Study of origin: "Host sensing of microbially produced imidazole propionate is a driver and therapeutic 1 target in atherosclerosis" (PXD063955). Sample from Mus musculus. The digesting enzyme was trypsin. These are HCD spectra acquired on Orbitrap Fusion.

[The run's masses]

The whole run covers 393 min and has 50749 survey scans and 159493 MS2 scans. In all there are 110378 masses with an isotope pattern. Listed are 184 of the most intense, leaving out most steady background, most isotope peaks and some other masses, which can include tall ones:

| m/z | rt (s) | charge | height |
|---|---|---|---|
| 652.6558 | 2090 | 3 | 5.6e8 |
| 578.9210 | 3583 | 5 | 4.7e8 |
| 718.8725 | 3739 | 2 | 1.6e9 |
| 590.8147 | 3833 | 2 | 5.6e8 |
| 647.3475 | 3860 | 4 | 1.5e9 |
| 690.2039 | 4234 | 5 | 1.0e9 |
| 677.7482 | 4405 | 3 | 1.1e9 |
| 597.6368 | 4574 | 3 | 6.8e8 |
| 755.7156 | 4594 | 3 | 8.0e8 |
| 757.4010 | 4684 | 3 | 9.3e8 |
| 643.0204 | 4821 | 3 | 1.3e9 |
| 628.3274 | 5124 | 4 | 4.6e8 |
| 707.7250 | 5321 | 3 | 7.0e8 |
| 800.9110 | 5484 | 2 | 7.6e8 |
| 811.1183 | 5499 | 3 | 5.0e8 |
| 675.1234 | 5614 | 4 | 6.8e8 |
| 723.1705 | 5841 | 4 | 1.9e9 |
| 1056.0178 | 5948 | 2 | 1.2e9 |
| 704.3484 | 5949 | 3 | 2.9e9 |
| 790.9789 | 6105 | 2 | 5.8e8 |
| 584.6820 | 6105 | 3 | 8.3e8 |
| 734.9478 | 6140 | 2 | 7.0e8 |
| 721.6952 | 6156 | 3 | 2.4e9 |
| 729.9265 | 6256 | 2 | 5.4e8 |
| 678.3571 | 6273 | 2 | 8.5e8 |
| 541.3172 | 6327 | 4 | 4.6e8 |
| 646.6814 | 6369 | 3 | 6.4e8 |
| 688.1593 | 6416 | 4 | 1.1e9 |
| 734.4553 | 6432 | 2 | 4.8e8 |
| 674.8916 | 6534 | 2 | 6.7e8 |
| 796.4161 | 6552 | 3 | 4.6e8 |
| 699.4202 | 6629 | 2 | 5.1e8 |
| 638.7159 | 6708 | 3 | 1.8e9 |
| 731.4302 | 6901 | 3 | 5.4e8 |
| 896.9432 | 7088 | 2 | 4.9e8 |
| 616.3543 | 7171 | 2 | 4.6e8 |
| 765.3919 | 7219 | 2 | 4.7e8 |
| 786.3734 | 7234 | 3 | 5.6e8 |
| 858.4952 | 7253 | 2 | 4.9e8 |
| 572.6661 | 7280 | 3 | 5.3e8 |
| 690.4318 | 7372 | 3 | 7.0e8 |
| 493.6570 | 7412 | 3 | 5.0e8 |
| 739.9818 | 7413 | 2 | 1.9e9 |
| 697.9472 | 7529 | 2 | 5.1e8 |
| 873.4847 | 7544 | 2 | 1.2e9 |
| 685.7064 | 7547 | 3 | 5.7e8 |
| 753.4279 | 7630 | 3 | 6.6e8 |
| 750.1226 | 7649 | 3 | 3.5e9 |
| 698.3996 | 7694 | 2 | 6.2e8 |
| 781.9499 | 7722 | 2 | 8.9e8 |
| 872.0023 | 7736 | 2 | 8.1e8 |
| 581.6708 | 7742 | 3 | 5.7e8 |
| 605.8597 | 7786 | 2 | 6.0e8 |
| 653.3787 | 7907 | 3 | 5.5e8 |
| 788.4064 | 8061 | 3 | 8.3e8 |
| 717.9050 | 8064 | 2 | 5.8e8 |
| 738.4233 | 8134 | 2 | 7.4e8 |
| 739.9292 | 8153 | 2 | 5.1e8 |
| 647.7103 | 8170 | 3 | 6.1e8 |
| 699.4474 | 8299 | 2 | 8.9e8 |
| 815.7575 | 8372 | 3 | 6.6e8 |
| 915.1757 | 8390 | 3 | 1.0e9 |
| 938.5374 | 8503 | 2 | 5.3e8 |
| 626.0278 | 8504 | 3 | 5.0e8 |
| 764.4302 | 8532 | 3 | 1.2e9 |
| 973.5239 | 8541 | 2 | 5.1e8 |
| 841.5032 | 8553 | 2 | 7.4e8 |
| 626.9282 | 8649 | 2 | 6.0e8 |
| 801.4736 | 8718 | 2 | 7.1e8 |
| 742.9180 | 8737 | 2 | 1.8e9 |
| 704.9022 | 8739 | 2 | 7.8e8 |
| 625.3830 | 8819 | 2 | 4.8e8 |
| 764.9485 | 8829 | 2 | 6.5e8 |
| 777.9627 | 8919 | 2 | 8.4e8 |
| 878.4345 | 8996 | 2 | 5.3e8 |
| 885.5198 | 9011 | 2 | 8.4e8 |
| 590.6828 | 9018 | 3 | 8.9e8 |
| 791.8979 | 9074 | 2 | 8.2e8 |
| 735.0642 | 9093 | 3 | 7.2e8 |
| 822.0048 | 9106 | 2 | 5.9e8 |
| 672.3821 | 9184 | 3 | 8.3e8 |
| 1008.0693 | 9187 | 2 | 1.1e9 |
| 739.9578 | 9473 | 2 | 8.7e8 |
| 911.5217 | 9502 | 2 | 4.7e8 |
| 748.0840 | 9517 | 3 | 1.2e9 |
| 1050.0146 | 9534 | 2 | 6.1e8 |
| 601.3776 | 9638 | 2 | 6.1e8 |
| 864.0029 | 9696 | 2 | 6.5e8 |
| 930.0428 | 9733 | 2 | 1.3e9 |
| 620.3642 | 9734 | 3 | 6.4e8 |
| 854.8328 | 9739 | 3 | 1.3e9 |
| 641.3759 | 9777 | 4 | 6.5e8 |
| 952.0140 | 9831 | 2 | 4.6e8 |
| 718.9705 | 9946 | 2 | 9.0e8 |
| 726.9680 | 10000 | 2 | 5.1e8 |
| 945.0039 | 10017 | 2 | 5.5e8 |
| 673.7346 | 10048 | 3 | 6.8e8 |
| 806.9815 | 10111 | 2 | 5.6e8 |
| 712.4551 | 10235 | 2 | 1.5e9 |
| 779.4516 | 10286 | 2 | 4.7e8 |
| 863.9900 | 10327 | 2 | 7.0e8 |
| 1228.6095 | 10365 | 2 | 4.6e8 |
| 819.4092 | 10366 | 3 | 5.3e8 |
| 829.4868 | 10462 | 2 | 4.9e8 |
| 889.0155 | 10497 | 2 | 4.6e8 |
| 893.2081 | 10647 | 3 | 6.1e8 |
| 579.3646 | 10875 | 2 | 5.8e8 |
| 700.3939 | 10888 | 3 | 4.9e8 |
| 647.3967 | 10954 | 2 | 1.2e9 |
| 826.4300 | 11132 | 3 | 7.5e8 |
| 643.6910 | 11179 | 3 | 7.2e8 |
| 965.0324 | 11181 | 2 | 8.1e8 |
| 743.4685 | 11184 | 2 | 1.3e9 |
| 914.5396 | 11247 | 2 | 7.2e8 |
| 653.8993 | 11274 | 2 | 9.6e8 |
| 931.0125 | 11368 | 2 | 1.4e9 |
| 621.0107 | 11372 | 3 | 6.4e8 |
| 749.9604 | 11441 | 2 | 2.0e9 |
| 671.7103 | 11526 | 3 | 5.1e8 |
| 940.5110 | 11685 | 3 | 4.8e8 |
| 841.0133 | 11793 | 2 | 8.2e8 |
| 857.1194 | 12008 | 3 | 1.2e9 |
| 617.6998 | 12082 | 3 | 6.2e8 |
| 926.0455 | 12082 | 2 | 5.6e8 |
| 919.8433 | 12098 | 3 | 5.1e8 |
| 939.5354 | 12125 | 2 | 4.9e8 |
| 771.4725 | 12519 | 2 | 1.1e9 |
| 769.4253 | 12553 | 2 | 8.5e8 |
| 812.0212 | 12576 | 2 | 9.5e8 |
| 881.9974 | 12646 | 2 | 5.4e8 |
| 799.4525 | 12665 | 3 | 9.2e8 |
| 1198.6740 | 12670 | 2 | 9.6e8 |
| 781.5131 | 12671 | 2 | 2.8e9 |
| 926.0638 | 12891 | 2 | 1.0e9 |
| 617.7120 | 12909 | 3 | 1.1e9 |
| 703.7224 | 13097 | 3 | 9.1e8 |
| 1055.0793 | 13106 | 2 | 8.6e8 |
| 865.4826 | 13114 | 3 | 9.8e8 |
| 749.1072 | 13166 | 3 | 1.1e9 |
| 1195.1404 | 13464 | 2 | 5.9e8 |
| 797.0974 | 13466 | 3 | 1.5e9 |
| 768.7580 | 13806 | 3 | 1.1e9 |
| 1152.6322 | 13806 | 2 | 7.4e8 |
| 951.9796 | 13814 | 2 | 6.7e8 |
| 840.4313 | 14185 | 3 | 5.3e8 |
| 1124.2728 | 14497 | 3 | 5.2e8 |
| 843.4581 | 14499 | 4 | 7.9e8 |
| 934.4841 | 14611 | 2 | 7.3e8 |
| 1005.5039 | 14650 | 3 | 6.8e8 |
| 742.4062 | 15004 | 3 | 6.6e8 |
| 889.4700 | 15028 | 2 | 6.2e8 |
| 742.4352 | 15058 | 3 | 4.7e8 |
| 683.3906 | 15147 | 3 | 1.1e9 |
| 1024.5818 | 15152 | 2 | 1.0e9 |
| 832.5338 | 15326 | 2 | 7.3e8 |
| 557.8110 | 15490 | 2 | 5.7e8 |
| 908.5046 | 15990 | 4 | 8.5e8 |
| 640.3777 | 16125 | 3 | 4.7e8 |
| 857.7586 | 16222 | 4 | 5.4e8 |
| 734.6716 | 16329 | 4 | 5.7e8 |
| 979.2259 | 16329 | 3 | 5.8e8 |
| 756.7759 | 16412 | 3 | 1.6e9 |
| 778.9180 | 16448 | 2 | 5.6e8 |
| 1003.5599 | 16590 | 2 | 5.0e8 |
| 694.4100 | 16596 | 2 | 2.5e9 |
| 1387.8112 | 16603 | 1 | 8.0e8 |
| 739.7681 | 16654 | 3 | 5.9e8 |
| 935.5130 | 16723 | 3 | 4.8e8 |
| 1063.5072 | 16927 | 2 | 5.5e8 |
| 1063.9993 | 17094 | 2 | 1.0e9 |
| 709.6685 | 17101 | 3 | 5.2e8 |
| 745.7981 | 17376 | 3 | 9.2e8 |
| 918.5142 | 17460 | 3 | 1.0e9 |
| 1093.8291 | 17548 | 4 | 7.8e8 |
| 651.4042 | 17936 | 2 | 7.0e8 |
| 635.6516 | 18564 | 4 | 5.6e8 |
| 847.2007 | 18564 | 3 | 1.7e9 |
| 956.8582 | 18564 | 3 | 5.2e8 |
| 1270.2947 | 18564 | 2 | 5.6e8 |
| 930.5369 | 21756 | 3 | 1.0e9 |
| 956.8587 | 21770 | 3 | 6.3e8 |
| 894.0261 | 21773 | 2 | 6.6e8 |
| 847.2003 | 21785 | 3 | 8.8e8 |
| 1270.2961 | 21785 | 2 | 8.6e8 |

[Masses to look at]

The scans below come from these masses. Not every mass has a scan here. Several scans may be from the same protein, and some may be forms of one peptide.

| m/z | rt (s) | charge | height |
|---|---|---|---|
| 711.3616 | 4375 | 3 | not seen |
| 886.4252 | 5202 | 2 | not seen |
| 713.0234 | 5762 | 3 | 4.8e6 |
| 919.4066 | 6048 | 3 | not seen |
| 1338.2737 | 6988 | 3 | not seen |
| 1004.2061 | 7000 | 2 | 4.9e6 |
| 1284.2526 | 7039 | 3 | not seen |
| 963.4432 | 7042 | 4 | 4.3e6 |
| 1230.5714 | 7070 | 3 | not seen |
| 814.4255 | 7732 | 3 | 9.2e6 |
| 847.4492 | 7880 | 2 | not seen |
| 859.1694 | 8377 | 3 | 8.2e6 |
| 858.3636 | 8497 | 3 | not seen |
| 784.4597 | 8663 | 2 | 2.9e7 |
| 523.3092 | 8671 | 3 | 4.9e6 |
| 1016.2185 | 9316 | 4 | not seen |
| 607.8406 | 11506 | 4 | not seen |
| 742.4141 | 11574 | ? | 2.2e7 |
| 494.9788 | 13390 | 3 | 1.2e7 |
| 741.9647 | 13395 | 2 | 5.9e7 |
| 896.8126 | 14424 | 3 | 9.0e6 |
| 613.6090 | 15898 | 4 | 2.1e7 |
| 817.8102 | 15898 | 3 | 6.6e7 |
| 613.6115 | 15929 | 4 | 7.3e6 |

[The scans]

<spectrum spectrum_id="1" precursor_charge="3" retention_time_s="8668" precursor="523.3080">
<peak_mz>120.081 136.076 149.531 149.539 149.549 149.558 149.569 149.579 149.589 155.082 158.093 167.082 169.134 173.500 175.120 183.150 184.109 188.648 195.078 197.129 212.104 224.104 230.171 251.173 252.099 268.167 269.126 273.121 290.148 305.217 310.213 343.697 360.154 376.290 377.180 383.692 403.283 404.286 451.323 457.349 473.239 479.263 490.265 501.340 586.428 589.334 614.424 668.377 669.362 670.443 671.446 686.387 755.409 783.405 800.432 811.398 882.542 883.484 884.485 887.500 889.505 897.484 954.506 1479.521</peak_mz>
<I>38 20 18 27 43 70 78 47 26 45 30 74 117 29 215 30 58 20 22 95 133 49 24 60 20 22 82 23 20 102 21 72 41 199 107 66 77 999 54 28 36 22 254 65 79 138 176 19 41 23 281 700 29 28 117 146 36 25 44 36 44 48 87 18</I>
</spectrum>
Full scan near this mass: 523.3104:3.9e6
Identified fragments: 155.082 = int(GP), 158.093 = y1-NH3, 169.134 = int(PV-CO), 175.120 = y1, 184.109 = int(PN-CO), 197.129 = int(PV), 212.104 = int(PN), 268.167 = int(PIG), 269.126 = int(GPN), 273.121 = y2-NH3, 290.148 = y2, 305.217 = whole tag, 310.213 = int(PVL), 343.697 = y6^2, 360.154 = y3-NH3, 376.290 = a1, 377.180 = y3, 404.286 = b1, 473.239 = y4-NH3, 479.263 = int(PIGPN), 490.265 = y4, 501.340 = b2, 586.428 = a3, 589.334 = y5, 614.424 = b3, 668.377 = y6-H2O, 669.362 = y6-NH3, 671.446 = b4, 686.387 = y6, 783.405 = y7-NH3, 800.432 = y7, 882.542 = b6, 897.484 = y8, 954.506 = y9
Top candidate: [TMTpro]-VPIGPNPVLSDR - 0.99

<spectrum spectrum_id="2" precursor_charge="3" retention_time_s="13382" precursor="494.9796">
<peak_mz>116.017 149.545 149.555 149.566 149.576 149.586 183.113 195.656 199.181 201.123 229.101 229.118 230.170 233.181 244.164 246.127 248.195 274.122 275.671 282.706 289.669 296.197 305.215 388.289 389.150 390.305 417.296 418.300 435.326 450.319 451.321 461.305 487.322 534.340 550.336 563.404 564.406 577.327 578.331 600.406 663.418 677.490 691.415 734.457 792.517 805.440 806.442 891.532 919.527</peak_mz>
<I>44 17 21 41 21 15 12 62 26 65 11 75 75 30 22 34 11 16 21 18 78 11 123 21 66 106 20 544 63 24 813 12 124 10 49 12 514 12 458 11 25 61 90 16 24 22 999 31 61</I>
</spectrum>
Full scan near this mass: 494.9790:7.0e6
Identified fragments: 201.123 = int(LD-CO), 229.118 = int(LD), 246.127 = int(C[Carbamidomethyl]L-CO), 274.122 = int(C[Carbamidomethyl]L), 282.706 = y2^2, 305.215 = whole tag, 389.150 = int(C[Carbamidomethyl]LD), 390.305 = a1, 418.300 = b1, 451.321 = y1, 550.336 = a2, 564.406 = y2, 578.331 = b2, 663.418 = a3, 677.490 = y3, 691.415 = b3, 792.517 = y4, 806.442 = b4, 891.532 = a5, 919.527 = b5
Top candidate: [TMTpro]-IC[Carbamidomethyl]LDILK[TMTpro] - 0.65; or [TMTpro]-LC[Carbamidomethyl]LDLLK[TMTpro] - 0.35

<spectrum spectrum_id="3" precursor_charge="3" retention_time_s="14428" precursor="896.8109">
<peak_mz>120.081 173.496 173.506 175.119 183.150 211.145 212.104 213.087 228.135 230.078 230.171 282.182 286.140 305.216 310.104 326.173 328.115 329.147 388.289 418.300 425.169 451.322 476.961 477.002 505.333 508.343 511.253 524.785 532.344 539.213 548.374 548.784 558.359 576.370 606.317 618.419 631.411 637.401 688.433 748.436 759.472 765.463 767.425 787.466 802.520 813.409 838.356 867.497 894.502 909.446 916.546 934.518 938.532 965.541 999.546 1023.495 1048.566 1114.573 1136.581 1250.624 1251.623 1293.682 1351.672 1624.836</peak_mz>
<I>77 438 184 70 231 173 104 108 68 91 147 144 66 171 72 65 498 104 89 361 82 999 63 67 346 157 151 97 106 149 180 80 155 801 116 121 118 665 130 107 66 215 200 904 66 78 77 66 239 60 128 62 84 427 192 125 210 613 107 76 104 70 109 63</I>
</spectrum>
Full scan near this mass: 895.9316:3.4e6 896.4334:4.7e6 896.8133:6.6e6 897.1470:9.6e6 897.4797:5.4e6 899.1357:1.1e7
Identified fragments: 183.150 = int(PL-CO), 211.145 = int(PL), 212.104 = int(PN), 213.087 = int(PD), 230.078 = int(ND), 282.182 = int(PLA), 286.140 = int(DVA), 305.216 = whole tag, 326.173 = int(DPL), 328.115 = int(PDD), 329.147 = int(NDV), 418.300 = b1, 425.169 = int(PDDP), 451.322 = y1, 505.333 = b2, 511.253 = int(PLAND), 539.213 = int(PNPDD), 548.374 = a3, 558.359 = b3-H2O, 576.370 = b3, 637.401 = y2, 748.436 = y3-NH3, 759.472 = a5, 765.463 = y3, 787.466 = b5, 867.497 = b6-NH3, 894.502 = y4, 965.541 = y5, 999.546 = b7, 1114.573 = b8, 1293.682 = y8
Top candidate: [TMTpro]-LSAPNPDDPLANDVAEQWK[TMTpro] - 0.99

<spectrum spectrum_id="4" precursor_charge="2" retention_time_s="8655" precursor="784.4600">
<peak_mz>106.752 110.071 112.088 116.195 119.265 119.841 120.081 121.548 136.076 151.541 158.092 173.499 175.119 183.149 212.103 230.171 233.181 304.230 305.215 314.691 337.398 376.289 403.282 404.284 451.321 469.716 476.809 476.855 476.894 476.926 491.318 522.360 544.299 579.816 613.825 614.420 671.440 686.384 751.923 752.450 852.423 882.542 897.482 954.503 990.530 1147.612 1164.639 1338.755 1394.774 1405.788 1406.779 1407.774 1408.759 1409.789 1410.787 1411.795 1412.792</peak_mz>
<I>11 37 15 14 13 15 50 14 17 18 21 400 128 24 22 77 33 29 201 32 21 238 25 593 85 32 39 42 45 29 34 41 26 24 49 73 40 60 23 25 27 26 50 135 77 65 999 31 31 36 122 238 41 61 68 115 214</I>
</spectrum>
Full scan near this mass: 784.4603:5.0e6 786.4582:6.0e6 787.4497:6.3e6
The same neutral mass as scan 1, at another charge and at about the same time. Recurring here: scan 1's b1, b3, b4, b6, y1, y6, y8 and y9.
Identified fragments: 112.088 = Imm-R-NH3, 158.092 = y1-NH3, 175.119 = y1, 212.103 = int(PN), 305.215 = whole tag, 376.289 = a1, 404.284 = b1, 614.420 = b3, 671.440 = b4, 686.384 = y6, 882.542 = b6, 897.482 = y8, 954.503 = y9, 1147.612 = y11-NH3, 1164.639 = y11
Top candidate: [TMTpro]-VPIGPNPVLSDR - 0.90

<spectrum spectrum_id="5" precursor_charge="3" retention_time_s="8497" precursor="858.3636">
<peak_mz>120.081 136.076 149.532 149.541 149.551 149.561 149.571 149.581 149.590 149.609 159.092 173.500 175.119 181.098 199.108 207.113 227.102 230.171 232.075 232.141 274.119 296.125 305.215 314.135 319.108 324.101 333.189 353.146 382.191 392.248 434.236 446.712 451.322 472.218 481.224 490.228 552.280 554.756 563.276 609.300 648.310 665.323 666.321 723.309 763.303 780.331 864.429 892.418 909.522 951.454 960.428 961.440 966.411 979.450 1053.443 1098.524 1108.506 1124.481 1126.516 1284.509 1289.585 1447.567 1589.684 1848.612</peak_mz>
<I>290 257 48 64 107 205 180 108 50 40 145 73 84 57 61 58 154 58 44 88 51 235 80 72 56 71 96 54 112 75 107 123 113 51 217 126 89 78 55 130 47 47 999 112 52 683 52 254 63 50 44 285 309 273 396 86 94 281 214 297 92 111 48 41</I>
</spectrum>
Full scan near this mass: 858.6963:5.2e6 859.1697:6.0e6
Identified fragments: 120.081 = Imm-F, 136.076 = Imm-Y, 159.092 = Imm-W, 175.119 = y1, 199.108 = int(PE-CO), 227.102 = int(PE), 232.075 = int(C[Carbamidomethyl]A), 232.141 = y2, 274.119 = int(SW), 296.125 = int(PES-H2O), 305.215 = whole tag, 314.135 = int(PES), 319.108 = int(C[Carbamidomethyl]AS), 324.101 = int(YC[Carbamidomethyl]), 333.189 = y3, 392.248 = b1, 434.236 = y4, 552.280 = b2, 563.276 = y5, 609.300 = b3, 648.310 = b4-H2O, 666.321 = b4, 723.309 = y6, 763.303 = y7-NH3, 780.331 = y7, 892.418 = b6, 951.454 = a7, 961.440 = b7-H2O, 966.411 = y8, 979.450 = b7, 1053.443 = y9, 1098.524 = a8, 1108.506 = b8-H2O, 1124.481 = y10, 1126.516 = b8, 1284.509 = y11, 1289.585 = b9, 1447.567 = y12, 1589.684 = b12-H2O
Top candidate: [TMTpro]-SC[Carbamidomethyl]GGPESFYC[Carbamidomethyl]ASWGC[Carbamidomethyl]ETTGR - 0.99

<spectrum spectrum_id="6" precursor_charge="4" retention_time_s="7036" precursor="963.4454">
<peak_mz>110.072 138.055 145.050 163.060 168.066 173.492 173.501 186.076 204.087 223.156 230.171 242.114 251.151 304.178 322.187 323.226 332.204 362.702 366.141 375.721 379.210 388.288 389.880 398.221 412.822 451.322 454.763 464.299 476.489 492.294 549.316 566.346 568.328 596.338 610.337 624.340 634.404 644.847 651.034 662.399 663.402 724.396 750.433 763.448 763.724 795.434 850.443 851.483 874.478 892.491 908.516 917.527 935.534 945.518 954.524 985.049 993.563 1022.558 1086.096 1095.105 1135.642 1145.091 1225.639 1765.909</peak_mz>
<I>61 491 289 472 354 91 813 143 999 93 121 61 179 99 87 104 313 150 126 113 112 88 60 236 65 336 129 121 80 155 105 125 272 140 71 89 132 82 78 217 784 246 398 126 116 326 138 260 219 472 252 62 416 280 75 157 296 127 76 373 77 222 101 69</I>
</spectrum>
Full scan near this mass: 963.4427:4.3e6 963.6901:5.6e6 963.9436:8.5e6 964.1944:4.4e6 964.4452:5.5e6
Identified fragments: 138.055 = HexNAc fragment oxonium, 168.066 = HexNAc-2H2O oxonium, 186.076 = HexNAc-H2O oxonium, 204.087 = HexNAc oxonium, 332.204 = y3^2, 366.141 = HexHexNAc oxonium, 375.721 = y4^2, 451.322 = y1, 566.346 = y2, 596.338 = b3, 663.402 = y3, 724.396 = b4, 750.433 = y4, 795.434 = b5, 851.483 = y5, 908.516 = b6, 993.563 = Y0^2, 1022.558 = b7, 1095.105 = Y1^2, 1135.642 = b8
Top candidate: [TMTpro]-GAYQALN[Glycan:HexNAc2Hex9]LTSPDK[TMTpro] - 0.90

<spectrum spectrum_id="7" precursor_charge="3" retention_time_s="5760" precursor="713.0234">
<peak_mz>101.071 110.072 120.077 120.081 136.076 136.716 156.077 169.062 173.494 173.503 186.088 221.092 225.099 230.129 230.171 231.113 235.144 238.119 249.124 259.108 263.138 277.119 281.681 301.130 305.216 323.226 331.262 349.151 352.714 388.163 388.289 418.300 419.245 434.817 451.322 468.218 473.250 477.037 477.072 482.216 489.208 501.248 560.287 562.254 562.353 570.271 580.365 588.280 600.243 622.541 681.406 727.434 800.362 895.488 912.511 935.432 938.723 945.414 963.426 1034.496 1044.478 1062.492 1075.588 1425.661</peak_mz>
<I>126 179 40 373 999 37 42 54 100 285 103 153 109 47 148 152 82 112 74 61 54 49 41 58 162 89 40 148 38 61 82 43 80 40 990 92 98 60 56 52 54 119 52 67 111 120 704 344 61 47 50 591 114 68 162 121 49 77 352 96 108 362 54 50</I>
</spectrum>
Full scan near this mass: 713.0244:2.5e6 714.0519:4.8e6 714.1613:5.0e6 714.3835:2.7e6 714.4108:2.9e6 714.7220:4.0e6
Identified fragments: 101.071 = Imm-Q, 110.072 = Imm-H, 120.081 = Imm-F, 136.076 = Imm-Y, 186.088 = int(GQ), 221.092 = int(YG), 225.099 = int(HS), 235.144 = int(YV-CO), 249.124 = int(FE-CO), 259.108 = int(FE-H2O), 263.138 = int(YV), 277.119 = int(FE), 281.681 = y2-H2O^2, 301.130 = int(YH), 305.216 = whole tag, 349.151 = int(YGQ), 388.163 = int(YHS), 419.245 = y4-H2O^2, 451.322 = y1, 473.250 = a4, 482.216 = b8^2, 489.208 = int(TYHS), 501.248 = b4, 560.287 = a5, 562.353 = y2-H2O, 570.271 = b5-H2O, 580.365 = y2, 588.280 = b5, 727.434 = y3, 800.362 = b7, 895.488 = y5-NH3, 912.511 = y5, 935.432 = a8, 945.414 = b8-H2O, 963.426 = b8, 1034.496 = a9, 1044.478 = b9-H2O, 1062.492 = b9, 1075.588 = y6
Top candidate: VTYHSPDYVYGQFEK[TMTpro] - 0.99

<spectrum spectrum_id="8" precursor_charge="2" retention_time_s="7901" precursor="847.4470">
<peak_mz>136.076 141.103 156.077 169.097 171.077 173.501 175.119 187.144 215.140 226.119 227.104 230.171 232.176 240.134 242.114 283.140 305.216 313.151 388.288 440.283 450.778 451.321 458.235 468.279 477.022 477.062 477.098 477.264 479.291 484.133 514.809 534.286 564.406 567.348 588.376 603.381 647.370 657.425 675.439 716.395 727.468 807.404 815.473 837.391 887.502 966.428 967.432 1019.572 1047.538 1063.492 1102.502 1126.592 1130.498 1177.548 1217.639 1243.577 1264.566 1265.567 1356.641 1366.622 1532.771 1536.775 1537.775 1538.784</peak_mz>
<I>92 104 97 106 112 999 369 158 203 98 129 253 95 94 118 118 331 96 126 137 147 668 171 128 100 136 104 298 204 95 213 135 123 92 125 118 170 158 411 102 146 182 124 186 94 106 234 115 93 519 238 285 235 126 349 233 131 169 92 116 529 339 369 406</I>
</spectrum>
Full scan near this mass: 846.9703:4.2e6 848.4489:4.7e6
Identified fragments: 136.076 = Imm-Y, 305.216 = whole tag, 451.321 = y1, 477.264 = b2, 484.133 = int(C[Carbamidomethyl]C[Carbamidomethyl]Y), 534.286 = b3, 564.406 = y2, 647.370 = b4, 727.468 = y3, 807.404 = b5, 887.502 = y4, 967.432 = b6, 1047.538 = y5, 1102.502 = a7, 1130.498 = b7, 1217.639 = y7, 1243.577 = b8
Top candidate: [TMTpro]-GDGLC[Carbamidomethyl]C[Carbamidomethyl]YLK[TMTpro] - 0.99

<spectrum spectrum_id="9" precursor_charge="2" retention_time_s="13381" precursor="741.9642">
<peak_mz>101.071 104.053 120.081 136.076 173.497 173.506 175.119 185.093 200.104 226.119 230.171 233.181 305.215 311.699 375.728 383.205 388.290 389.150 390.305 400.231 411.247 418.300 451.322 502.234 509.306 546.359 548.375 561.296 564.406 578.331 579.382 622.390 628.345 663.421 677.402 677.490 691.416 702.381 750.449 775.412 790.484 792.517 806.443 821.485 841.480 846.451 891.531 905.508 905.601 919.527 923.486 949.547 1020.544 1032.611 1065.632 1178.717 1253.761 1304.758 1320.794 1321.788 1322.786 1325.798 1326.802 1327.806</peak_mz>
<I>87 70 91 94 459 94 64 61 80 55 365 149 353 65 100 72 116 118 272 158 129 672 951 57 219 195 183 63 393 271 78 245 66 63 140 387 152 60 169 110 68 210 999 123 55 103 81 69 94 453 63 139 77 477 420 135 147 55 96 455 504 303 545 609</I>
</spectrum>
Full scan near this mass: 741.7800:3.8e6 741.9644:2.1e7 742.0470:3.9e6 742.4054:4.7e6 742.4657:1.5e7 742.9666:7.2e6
Identified fragments: 305.215 = whole tag, 389.150 = int(C[Carbamidomethyl]LD), 390.305 = a1, 418.300 = b1, 451.322 = y1, 502.234 = int(C[Carbamidomethyl]LDI), 564.406 = y2, 578.331 = b2, 663.421 = a3, 677.490 = y3, 691.416 = b3, 792.517 = y4, 806.443 = b4, 891.531 = a5, 905.601 = y5, 919.527 = b5, 1032.611 = b6, 1065.632 = y6
Top candidate: [TMTpro]-IC[Carbamidomethyl]LDILK[TMTpro] - 0.65; or [TMTpro]-LC[Carbamidomethyl]LDLLK[TMTpro] - 0.35

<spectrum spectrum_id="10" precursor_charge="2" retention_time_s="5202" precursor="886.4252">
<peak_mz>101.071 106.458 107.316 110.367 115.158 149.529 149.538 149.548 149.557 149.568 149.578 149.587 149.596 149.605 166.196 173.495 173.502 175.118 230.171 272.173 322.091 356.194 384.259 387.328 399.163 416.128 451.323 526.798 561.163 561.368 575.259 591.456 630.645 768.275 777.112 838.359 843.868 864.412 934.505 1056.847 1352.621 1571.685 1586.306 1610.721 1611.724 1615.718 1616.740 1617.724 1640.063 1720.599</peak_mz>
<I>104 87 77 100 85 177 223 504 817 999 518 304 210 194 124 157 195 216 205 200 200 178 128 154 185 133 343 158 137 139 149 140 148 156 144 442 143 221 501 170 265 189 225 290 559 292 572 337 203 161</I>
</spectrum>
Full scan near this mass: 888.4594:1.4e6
Identified fragments: 175.118 = y1, 272.173 = y2, 356.194 = y3-NH3, 838.359 = b4, 934.505 = y8, 1352.621 = y11
Top candidate: [TMTpro]-DC[Carbamidomethyl]EEPLTSYTPR - 0.60

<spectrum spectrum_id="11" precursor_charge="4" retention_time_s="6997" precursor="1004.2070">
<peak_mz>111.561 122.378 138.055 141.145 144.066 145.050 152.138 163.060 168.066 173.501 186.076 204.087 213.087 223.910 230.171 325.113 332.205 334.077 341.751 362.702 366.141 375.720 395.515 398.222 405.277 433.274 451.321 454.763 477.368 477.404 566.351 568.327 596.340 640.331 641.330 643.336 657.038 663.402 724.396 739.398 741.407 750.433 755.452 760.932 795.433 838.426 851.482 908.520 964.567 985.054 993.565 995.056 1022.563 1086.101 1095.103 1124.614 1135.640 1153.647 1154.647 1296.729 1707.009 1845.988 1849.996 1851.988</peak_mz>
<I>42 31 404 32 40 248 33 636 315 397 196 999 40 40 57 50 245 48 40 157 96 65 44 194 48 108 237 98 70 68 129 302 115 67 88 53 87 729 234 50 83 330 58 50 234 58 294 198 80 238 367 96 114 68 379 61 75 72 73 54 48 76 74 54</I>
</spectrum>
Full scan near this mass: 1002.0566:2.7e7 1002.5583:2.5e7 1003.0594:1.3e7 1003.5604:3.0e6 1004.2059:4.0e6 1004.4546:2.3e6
Identified fragments: 138.055 = HexNAc fragment oxonium, 144.066 = HexNAc fragment oxonium, 168.066 = HexNAc-2H2O oxonium, 186.076 = HexNAc-H2O oxonium, 204.087 = HexNAc oxonium, 213.087 = int(PD), 332.205 = y3^2, 366.141 = HexHexNAc oxonium, 375.720 = y4^2, 405.277 = a2, 433.274 = b2, 451.321 = y1, 566.351 = y2, 596.340 = b3, 663.402 = y3, 724.396 = b4, 750.433 = y4, 795.433 = b5, 851.482 = y5, 908.520 = b6, 964.567 = y6, 993.565 = Y0^2, 1022.563 = b7, 1095.103 = Y1^2, 1135.640 = b8
Top candidate: [TMTpro]-GAYQALN[Glycan:HexNAc2Hex10]LTSPDK[TMTpro] isolated at M+1 - 0.90

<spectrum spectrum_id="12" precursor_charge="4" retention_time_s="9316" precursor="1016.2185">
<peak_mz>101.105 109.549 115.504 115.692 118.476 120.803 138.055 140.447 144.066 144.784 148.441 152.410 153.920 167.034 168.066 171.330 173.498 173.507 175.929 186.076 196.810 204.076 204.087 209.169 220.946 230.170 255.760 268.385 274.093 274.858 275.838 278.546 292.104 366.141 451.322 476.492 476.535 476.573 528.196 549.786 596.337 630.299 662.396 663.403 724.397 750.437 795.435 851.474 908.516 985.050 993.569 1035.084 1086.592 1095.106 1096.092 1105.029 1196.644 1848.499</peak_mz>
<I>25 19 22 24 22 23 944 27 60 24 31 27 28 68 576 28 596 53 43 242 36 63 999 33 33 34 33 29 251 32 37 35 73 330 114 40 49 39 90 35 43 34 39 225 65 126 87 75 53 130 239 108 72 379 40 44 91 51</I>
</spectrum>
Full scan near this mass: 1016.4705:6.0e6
Identified fragments: 138.055 = HexNAc fragment oxonium, 144.066 = HexNAc fragment oxonium, 168.066 = HexNAc-2H2O oxonium, 186.076 = HexNAc-H2O oxonium, 204.087 = HexNAc oxonium, 274.093 = NeuAc-H2O oxonium, 292.104 = NeuAc oxonium, 366.141 = HexHexNAc oxonium, 451.322 = y1, 528.196 = Hex2HexNAc oxonium, 596.337 = b3, 663.403 = y3, 724.397 = b4, 750.437 = y4, 795.435 = b5, 851.474 = y5, 908.516 = b6, 993.569 = Y0^2, 1095.106 = Y1^2, 1196.644 = Y2^2
Top candidate: [TMTpro]-GAYQALN[Glycan:HexNAc4Hex6NeuAc1]LTSPDK[TMTpro] - 0.90

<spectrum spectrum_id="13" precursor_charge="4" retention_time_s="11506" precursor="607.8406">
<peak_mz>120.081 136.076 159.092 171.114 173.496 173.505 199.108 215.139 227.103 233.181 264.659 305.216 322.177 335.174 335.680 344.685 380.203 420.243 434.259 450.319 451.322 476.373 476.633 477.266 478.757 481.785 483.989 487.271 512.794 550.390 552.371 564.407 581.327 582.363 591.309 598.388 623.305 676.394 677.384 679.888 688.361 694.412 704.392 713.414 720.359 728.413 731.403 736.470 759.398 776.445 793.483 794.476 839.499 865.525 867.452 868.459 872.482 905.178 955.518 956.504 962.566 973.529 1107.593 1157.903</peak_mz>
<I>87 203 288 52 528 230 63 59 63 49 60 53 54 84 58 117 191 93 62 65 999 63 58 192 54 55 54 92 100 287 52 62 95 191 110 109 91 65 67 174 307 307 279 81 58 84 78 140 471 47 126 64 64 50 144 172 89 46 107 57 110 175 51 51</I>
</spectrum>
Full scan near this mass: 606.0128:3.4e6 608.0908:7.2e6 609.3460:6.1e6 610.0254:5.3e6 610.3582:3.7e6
Identified fragments: 159.092 = Imm-W, 171.114 = int(TP-CO), 199.108 = int(TP), 215.139 = int(LT), 227.103 = int(PE), 305.216 = whole tag, 420.243 = b1, 451.322 = y1, 477.266 = b2, 481.785 = y5^2, 550.390 = y2, 623.305 = int(PPTTPE), 679.888 = y9^2, 688.361 = b4, 728.413 = y10^2, 731.403 = a5, 736.470 = y3, 759.398 = b5, 872.482 = b6, 955.518 = b7-H2O, 956.504 = b7-NH3, 962.566 = y5, 973.529 = b7
Top candidate: [TMTpro]-DGPNALTPPPTTPEWVK[TMTpro] - 0.99
Probably co-isolated: [TMTpro]-GDGGIYIGSIMK[TMTpro] [z=3] - 582.363 = y2, 591.309 = b4, 704.392 = b5, 839.499 = y5, 867.452 = b6

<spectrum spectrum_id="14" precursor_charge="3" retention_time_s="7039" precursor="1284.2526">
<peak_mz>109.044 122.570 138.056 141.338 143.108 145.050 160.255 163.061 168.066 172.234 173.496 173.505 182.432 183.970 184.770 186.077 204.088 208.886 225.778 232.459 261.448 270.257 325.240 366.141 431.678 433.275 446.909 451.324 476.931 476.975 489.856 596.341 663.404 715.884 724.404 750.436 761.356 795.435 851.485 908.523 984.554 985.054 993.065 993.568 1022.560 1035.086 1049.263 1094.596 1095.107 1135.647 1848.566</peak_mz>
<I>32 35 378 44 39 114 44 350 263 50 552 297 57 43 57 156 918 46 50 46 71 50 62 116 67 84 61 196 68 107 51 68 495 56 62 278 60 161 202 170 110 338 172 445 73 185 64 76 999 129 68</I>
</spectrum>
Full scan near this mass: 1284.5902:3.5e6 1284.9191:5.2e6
Identified fragments: 138.056 = HexNAc fragment oxonium, 168.066 = HexNAc-2H2O oxonium, 186.077 = HexNAc-H2O oxonium, 204.088 = HexNAc oxonium, 366.141 = HexHexNAc oxonium, 433.275 = b2, 451.324 = y1, 596.341 = b3, 663.404 = y3, 724.404 = b4, 750.436 = y4, 795.435 = b5, 851.485 = y5, 908.523 = b6, 993.568 = Y0^2, 1022.560 = b7, 1095.107 = Y1^2, 1135.647 = b8
Top candidate: [TMTpro]-GAYQALN[Glycan:HexNAc2Hex9]LTSPDK[TMTpro] - 0.90

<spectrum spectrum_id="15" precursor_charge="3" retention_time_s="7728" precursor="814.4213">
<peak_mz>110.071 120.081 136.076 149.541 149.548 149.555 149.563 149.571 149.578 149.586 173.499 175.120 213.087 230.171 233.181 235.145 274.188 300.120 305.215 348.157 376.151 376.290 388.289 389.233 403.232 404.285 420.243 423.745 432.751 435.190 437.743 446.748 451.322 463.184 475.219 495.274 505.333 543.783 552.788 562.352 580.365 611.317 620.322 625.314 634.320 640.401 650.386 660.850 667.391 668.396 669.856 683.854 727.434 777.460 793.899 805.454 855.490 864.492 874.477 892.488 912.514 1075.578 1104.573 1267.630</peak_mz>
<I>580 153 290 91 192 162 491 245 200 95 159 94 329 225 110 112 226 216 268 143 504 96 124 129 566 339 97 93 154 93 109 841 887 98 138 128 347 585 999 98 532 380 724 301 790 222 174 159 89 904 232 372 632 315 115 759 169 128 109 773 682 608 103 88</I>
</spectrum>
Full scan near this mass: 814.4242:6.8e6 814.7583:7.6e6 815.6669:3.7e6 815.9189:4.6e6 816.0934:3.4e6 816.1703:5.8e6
Relative to scan 7, this peptide measures about 304.19 Da heavier. Recurring here: scan 7's y1, y2, y3, y5 and y6. Shifted by that mass, divided by the ion's charge: that scan's b4 to 805.454, b5 to 892.488, b7 to 1104.573, b8 to 1267.630, b8^2 to 634.320.
Identified fragments: 110.071 = Imm-H, 120.081 = Imm-F, 136.076 = Imm-Y, 213.087 = int(PD), 300.120 = int(SPD), 305.215 = whole tag, 376.151 = int(PDY), 376.290 = a1, 403.232 = b4^2, 404.285 = b1, 437.743 = b5-H2O^2, 446.748 = b5^2, 451.322 = y1, 463.184 = int(SPDY), 475.219 = int(PDYV), 495.274 = b6^2, 505.333 = b2, 543.783 = b7-H2O^2, 552.788 = b7^2, 562.352 = y2-H2O, 580.365 = y2, 625.314 = b8-H2O^2, 634.320 = b8^2, 640.401 = a3, 650.386 = b3-H2O, 660.850 = y8-NH3^2, 668.396 = b3, 683.854 = b9^2, 727.434 = y3, 777.460 = a4, 793.899 = b11^2, 805.454 = b4, 855.490 = y4, 864.492 = a5, 874.477 = b5-H2O, 892.488 = b5, 912.514 = y5, 1075.578 = y6, 1104.573 = b7, 1267.630 = b8
Top candidate: [TMTpro]-VTYHSPDYVYGQFEK[TMTpro] - 0.90

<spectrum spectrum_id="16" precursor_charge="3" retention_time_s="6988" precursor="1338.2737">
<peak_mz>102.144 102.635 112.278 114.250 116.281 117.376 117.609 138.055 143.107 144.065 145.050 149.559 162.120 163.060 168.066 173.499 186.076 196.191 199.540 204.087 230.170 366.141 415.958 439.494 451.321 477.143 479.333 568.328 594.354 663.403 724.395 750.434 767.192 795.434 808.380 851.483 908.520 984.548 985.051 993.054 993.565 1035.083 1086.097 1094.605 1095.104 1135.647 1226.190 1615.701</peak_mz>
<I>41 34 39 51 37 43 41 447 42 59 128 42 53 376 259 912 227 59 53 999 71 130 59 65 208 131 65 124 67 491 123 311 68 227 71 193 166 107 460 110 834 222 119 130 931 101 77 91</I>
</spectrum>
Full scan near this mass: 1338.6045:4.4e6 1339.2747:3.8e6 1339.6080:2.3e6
Identified fragments: 138.055 = HexNAc fragment oxonium, 144.065 = HexNAc fragment oxonium, 168.066 = HexNAc-2H2O oxonium, 186.076 = HexNAc-H2O oxonium, 204.087 = HexNAc oxonium, 366.141 = HexHexNAc oxonium, 451.321 = y1, 663.403 = y3, 724.395 = b4, 750.434 = y4, 795.434 = b5, 851.483 = y5, 908.520 = b6, 993.565 = Y0^2, 1095.104 = Y1^2, 1135.647 = b8
Top candidate: [TMTpro]-GAYQALN[Glycan:HexNAc2Hex10]LTSPDK[TMTpro] - 0.90

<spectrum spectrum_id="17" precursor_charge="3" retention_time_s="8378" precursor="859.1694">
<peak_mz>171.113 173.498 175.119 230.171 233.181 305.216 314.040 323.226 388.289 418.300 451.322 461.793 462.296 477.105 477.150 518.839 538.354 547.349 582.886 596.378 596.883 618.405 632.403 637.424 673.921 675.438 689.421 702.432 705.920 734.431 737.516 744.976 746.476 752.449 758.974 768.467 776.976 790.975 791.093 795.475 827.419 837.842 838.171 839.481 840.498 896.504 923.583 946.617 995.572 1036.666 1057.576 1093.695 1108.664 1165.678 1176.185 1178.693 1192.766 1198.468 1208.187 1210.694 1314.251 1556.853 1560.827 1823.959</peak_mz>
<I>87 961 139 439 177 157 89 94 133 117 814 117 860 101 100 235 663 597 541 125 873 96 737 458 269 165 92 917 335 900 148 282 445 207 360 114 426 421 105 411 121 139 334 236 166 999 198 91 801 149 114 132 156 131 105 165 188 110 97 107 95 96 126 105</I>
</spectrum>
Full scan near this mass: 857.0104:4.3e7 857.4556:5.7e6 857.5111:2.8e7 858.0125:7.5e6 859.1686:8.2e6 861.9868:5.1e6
Identified fragments: 171.113 = int(IG), 305.216 = whole tag, 451.322 = y1, 462.296 = b3^2, 518.839 = b4^2, 538.354 = y2, 547.349 = b5^2, 596.883 = b6^2, 632.403 = b7^2, 637.424 = y3, 705.920 = b8^2, 734.431 = b9^2, 737.516 = b1, 752.449 = y4, 790.975 = b10^2, 837.842 = p-CH4SO^3, 838.171 = p-CH4SO^3 iso1, 839.481 = y5, 896.504 = y6, 923.583 = b3, 995.572 = y7, 1036.666 = b4, 1093.695 = b5, 1108.664 = y8, 1165.678 = y9, 1192.766 = b6
Top candidate: [TMTpro]-K[TMTpro]ADIGVAM[Oxidation]GIVGSDVSK[TMTpro] - 0.99

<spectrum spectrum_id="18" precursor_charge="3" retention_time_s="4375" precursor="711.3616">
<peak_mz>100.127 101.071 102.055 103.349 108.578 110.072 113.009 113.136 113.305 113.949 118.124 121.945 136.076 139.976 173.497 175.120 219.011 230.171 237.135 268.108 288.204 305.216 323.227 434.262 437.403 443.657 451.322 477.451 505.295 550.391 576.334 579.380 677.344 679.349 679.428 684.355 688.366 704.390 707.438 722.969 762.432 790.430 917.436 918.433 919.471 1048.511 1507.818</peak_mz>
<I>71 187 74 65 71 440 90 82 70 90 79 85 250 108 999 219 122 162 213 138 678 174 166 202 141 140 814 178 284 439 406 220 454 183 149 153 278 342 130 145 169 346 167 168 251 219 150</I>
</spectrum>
Identified fragments: 102.055 = Imm-E, 305.216 = whole tag, 434.262 = b1, 451.322 = y1, 550.391 = y2, 677.344 = b4, 679.428 = y3, 762.432 = a5, 790.430 = b5, 919.471 = b6, 1048.511 = b7
Top candidate: [TMTpro]-EGEGIEEC[Carbamidomethyl]SGTEVK[TMTpro] - 0.99

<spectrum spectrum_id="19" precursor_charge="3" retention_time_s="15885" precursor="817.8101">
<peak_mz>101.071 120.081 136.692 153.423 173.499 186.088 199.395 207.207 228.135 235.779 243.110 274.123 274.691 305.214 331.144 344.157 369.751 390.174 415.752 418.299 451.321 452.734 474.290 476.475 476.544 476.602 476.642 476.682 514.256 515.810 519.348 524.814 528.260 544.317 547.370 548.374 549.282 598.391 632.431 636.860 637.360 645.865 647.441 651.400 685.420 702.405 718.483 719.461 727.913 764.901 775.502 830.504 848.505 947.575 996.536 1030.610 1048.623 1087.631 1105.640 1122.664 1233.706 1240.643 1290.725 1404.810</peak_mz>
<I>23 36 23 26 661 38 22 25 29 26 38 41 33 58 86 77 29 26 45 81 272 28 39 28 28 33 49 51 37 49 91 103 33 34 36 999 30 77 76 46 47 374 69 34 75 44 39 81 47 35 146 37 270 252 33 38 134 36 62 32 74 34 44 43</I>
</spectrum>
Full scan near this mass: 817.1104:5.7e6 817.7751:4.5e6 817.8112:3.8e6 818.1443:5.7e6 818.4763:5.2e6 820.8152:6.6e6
Identified fragments: 101.071 = Imm-Q, 186.088 = int(GQ), 228.135 = int(GAV), 243.110 = int(GQG), 274.123 = int(LC[Carbamidomethyl]), 274.691 = y2^2, 305.214 = whole tag, 331.144 = int(GLC[Carbamidomethyl]), 344.157 = int(TGQG), 418.299 = b1, 451.321 = y1, 519.348 = b2, 524.814 = y7^2, 548.374 = y2, 632.431 = b3, 647.441 = y3, 702.405 = y11^2, 718.483 = y4, 719.461 = b4, 775.502 = y5, 830.504 = b5-H2O, 848.505 = b5, 947.575 = b6, 1030.610 = b7-H2O, 1048.623 = b7, 1087.631 = b8-H2O, 1105.640 = b8, 1233.706 = b9, 1290.725 = b10
Top candidate: [TMTpro]-LTLSEVTGQGLC[Carbamidomethyl]IGAVPK[TMTpro] - 0.99

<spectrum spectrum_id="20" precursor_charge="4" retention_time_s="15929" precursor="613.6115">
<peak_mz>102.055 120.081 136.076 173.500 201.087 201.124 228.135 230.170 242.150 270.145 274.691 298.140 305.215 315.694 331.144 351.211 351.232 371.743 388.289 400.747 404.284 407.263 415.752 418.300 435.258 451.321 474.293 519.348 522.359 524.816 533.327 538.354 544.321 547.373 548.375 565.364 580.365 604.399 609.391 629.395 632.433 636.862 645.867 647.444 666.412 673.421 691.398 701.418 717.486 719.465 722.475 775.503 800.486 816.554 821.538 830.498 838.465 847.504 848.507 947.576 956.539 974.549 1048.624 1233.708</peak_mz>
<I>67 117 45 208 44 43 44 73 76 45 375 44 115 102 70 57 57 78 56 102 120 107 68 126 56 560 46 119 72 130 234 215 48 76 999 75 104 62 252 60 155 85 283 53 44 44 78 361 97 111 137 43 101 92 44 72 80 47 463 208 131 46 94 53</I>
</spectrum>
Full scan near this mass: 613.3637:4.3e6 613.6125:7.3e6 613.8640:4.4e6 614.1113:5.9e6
The same neutral mass as scan 19, at another charge. Shared peaks include scan 19's b7, b9, y1, y2, y2^2, y3, y5 and y7^2.
Identified fragments: 102.055 = Imm-E, 201.124 = int(LS), 228.135 = int(GAV), 242.150 = int(IGA), 274.691 = y2^2, 305.215 = whole tag, 331.144 = int(GLC[Carbamidomethyl]), 351.232 = y4-NH3^2, 418.300 = b1, 451.321 = y1, 519.348 = b2, 524.816 = y7^2, 548.375 = y2, 632.433 = b3, 647.444 = y3, 719.465 = b4, 775.503 = y5, 830.498 = b5-H2O, 848.507 = b5, 947.576 = b6, 1048.624 = b7, 1233.708 = b9
Top candidate: [TMTpro]-LTLSEVTGQGLC[Carbamidomethyl]IGAVPK[TMTpro] - 0.99

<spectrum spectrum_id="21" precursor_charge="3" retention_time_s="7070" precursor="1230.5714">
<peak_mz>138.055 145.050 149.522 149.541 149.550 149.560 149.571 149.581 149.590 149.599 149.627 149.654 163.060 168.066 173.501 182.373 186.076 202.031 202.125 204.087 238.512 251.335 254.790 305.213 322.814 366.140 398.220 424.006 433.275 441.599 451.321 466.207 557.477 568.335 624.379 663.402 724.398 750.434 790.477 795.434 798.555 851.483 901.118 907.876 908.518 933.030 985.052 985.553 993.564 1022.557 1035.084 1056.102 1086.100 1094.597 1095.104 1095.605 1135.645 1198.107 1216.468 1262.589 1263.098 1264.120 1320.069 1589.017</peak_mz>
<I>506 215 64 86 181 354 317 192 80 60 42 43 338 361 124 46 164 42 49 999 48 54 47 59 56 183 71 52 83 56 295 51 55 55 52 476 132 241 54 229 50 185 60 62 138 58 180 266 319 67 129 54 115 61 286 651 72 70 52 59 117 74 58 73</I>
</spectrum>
Identified fragments: 138.055 = HexNAc fragment oxonium, 168.066 = HexNAc-2H2O oxonium, 186.076 = HexNAc-H2O oxonium, 204.087 = HexNAc oxonium, 305.213 = whole tag, 366.140 = HexHexNAc oxonium, 433.275 = b2, 451.321 = y1, 663.402 = y3, 724.398 = b4, 750.434 = y4, 795.434 = b5, 851.483 = y5, 908.518 = b6, 993.564 = Y0^2, 1022.557 = b7, 1095.104 = Y1^2, 1095.605 = Y1^2 iso1, 1135.645 = b8
Top candidate: [TMTpro]-GAYQALN[Glycan:HexNAc2Hex8]LTSPDK[TMTpro] isolated at M+1 - 0.90

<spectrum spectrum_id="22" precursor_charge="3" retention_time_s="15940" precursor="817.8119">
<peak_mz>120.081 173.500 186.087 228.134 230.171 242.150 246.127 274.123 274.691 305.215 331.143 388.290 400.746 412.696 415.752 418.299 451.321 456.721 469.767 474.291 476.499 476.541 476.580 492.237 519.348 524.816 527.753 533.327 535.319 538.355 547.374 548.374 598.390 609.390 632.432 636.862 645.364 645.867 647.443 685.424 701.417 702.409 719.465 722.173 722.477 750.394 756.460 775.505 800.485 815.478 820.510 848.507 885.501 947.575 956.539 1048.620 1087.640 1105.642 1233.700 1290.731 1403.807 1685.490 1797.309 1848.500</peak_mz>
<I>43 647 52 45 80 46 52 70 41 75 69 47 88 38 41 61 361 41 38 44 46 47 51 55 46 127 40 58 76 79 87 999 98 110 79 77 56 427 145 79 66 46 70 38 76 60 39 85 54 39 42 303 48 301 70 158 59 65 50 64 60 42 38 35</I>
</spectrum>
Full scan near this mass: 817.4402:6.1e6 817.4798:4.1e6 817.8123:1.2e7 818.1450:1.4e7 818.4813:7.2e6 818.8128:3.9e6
The same neutral mass as scan 20, in a different charge state and at about the same time. Recurring here: that scan's b7, b9, y1, y2, y2^2, y3, y5 and y7^2.
Identified fragments: 186.087 = int(GQ), 228.134 = int(GAV), 242.150 = int(IGA), 246.127 = int(LC[Carbamidomethyl]-CO), 274.123 = int(LC[Carbamidomethyl]), 274.691 = y2^2, 305.215 = whole tag, 331.143 = int(GLC[Carbamidomethyl]), 418.299 = b1, 451.321 = y1, 519.348 = b2, 524.816 = y7^2, 548.374 = y2, 632.432 = b3, 647.443 = y3, 702.409 = y11^2, 719.465 = b4, 775.505 = y5, 820.510 = a5, 848.507 = b5, 947.575 = b6, 1048.620 = b7, 1087.640 = b8-H2O, 1105.642 = b8, 1233.700 = b9, 1290.731 = b10, 1403.807 = b11
Top candidate: [TMTpro]-LTLSEVTGQGLC[Carbamidomethyl]IGAVPK[TMTpro] - 0.99

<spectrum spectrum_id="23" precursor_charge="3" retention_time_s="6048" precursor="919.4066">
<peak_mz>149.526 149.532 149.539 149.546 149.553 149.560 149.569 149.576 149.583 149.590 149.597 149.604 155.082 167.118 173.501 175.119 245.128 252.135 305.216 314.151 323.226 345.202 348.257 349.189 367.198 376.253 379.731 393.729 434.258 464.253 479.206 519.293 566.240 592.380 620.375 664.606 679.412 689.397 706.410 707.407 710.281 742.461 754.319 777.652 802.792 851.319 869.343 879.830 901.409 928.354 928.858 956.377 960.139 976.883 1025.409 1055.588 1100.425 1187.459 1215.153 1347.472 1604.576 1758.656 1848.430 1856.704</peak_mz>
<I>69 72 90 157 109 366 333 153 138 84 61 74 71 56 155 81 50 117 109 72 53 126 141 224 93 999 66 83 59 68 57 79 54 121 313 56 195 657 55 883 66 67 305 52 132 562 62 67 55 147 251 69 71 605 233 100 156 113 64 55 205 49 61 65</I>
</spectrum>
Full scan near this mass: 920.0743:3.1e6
Identified fragments: 155.082 = int(PG), 175.119 = y1, 245.128 = y2-NH3, 252.135 = int(PPG), 305.216 = whole tag, 348.257 = a1, 349.189 = int(PPPG), 376.253 = b1, 479.206 = y4, 566.240 = y5, 592.380 = a3, 620.375 = b3, 679.412 = a4, 689.397 = b4-H2O, 707.407 = b4, 754.319 = y7, 802.792 = y15^2, 851.319 = y16^2, 869.343 = y8, 879.830 = y17^2, 928.354 = y18^2, 928.858 = y18^2 iso1, 956.377 = y9, 976.883 = y19^2, 1025.409 = y20^2, 1055.588 = b8, 1100.425 = y11, 1187.459 = y12, 1604.576 = y15, 1758.656 = y17
Top candidate: [TMTpro]-APFSPPPGPPC[Carbamidomethyl]C[Carbamidomethyl]SGSSDSTSGC[Carbamidomethyl]SR - 0.99

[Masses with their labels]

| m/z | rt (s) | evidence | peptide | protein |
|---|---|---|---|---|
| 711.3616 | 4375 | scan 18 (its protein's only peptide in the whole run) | [TMTpro]-EGEGIEEC[Carbamidomethyl]SGTEVK[TMTpro] | Epb41 (rests on one peptide) |
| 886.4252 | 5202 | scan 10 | [TMTpro]-DC[Carbamidomethyl]EEPLTSYTPR (uncertain) | Mela, if the peptide is right |
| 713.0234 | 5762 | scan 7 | VTYHSPDYVYGQFEK[TMTpro] | a variant or close relative of Mela |
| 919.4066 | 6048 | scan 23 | [TMTpro]-APFSPPPGPPC[Carbamidomethyl]C[Carbamidomethyl]SGSSDSTSGC[Carbamidomethyl]SR | Mela |
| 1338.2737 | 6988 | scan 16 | [TMTpro]-GAYQALN[Glycan:HexNAc2Hex10]LTSPDK[TMTpro] | Mela |
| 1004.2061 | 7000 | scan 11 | [TMTpro]-GAYQALN[Glycan:HexNAc2Hex10]LTSPDK[TMTpro] isolated at M+1 | Mela |
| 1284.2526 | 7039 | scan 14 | [TMTpro]-GAYQALN[Glycan:HexNAc2Hex9]LTSPDK[TMTpro] | Mela |
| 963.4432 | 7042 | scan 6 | [TMTpro]-GAYQALN[Glycan:HexNAc2Hex9]LTSPDK[TMTpro] | Mela |
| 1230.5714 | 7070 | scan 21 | [TMTpro]-GAYQALN[Glycan:HexNAc2Hex8]LTSPDK[TMTpro] isolated at M+1 | Mela |
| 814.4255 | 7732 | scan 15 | [TMTpro]-VTYHSPDYVYGQFEK[TMTpro] | a variant or close relative of Mela |
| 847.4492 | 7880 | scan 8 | [TMTpro]-GDGLC[Carbamidomethyl]C[Carbamidomethyl]YLK[TMTpro] | Htatsf1 |
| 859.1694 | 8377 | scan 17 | [TMTpro]-K[TMTpro]ADIGVAM[Oxidation]GIVGSDVSK[TMTpro] | Atp1a1 |
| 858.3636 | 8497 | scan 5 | [TMTpro]-SC[Carbamidomethyl]GGPESFYC[Carbamidomethyl]ASWGC[Carbamidomethyl]ETTGR | Mela |
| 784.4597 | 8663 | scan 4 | [TMTpro]-VPIGPNPVLSDR | Mela |
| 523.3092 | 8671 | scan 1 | [TMTpro]-VPIGPNPVLSDR | Mela |
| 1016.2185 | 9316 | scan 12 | [TMTpro]-GAYQALN[Glycan:HexNAc4Hex6NeuAc1]LTSPDK[TMTpro] | Mela |
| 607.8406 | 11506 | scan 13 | [TMTpro]-DGPNALTPPPTTPEWVK[TMTpro] | Atp1a1 (or a close relative) |
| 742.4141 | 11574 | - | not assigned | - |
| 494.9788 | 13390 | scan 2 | [TMTpro]-IC[Carbamidomethyl]LDILK[TMTpro] (I or L uncertain) | Ube2n (or a close relative) |
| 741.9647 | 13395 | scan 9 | [TMTpro]-IC[Carbamidomethyl]LDILK[TMTpro] (I or L uncertain) | Ube2n (or a close relative) |
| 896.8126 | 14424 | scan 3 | [TMTpro]-LSAPNPDDPLANDVAEQWK[TMTpro] | Ube2n |
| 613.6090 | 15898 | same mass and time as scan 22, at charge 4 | [TMTpro]-LTLSEVTGQGLC[Carbamidomethyl]IGAVPK[TMTpro] | Mela |
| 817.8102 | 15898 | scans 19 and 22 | [TMTpro]-LTLSEVTGQGLC[Carbamidomethyl]IGAVPK[TMTpro] | Mela |
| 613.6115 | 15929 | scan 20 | [TMTpro]-LTLSEVTGQGLC[Carbamidomethyl]IGAVPK[TMTpro] | Mela |

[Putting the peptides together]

- Scans 1, 4, 5, 6, 7, 11, 12, 14, 15, 16, 19, 20, 21, 22 and 23: 6 peptides of Env polyprotein (Mela, Q04586) or of its close relatives. Scan 10 may belong here too.
- Scans 2, 3 and 9: 2 peptides of Ubiquitin-conjugating enzyme E2 N (Ube2n, P61089). These scans cover residues 86-92 and 112-130 of its 152 residues. 1 of the peptides could also come from a close relative.
- Scans 13 and 17: 2 peptides of Sodium/potassium-transporting ATPase subunit alpha-1 (Atp1a1, Q8VDN2). These scans cover residues 75-91 and 727-743 of its 1023 residues. 1 of the peptides could also come from a close relative.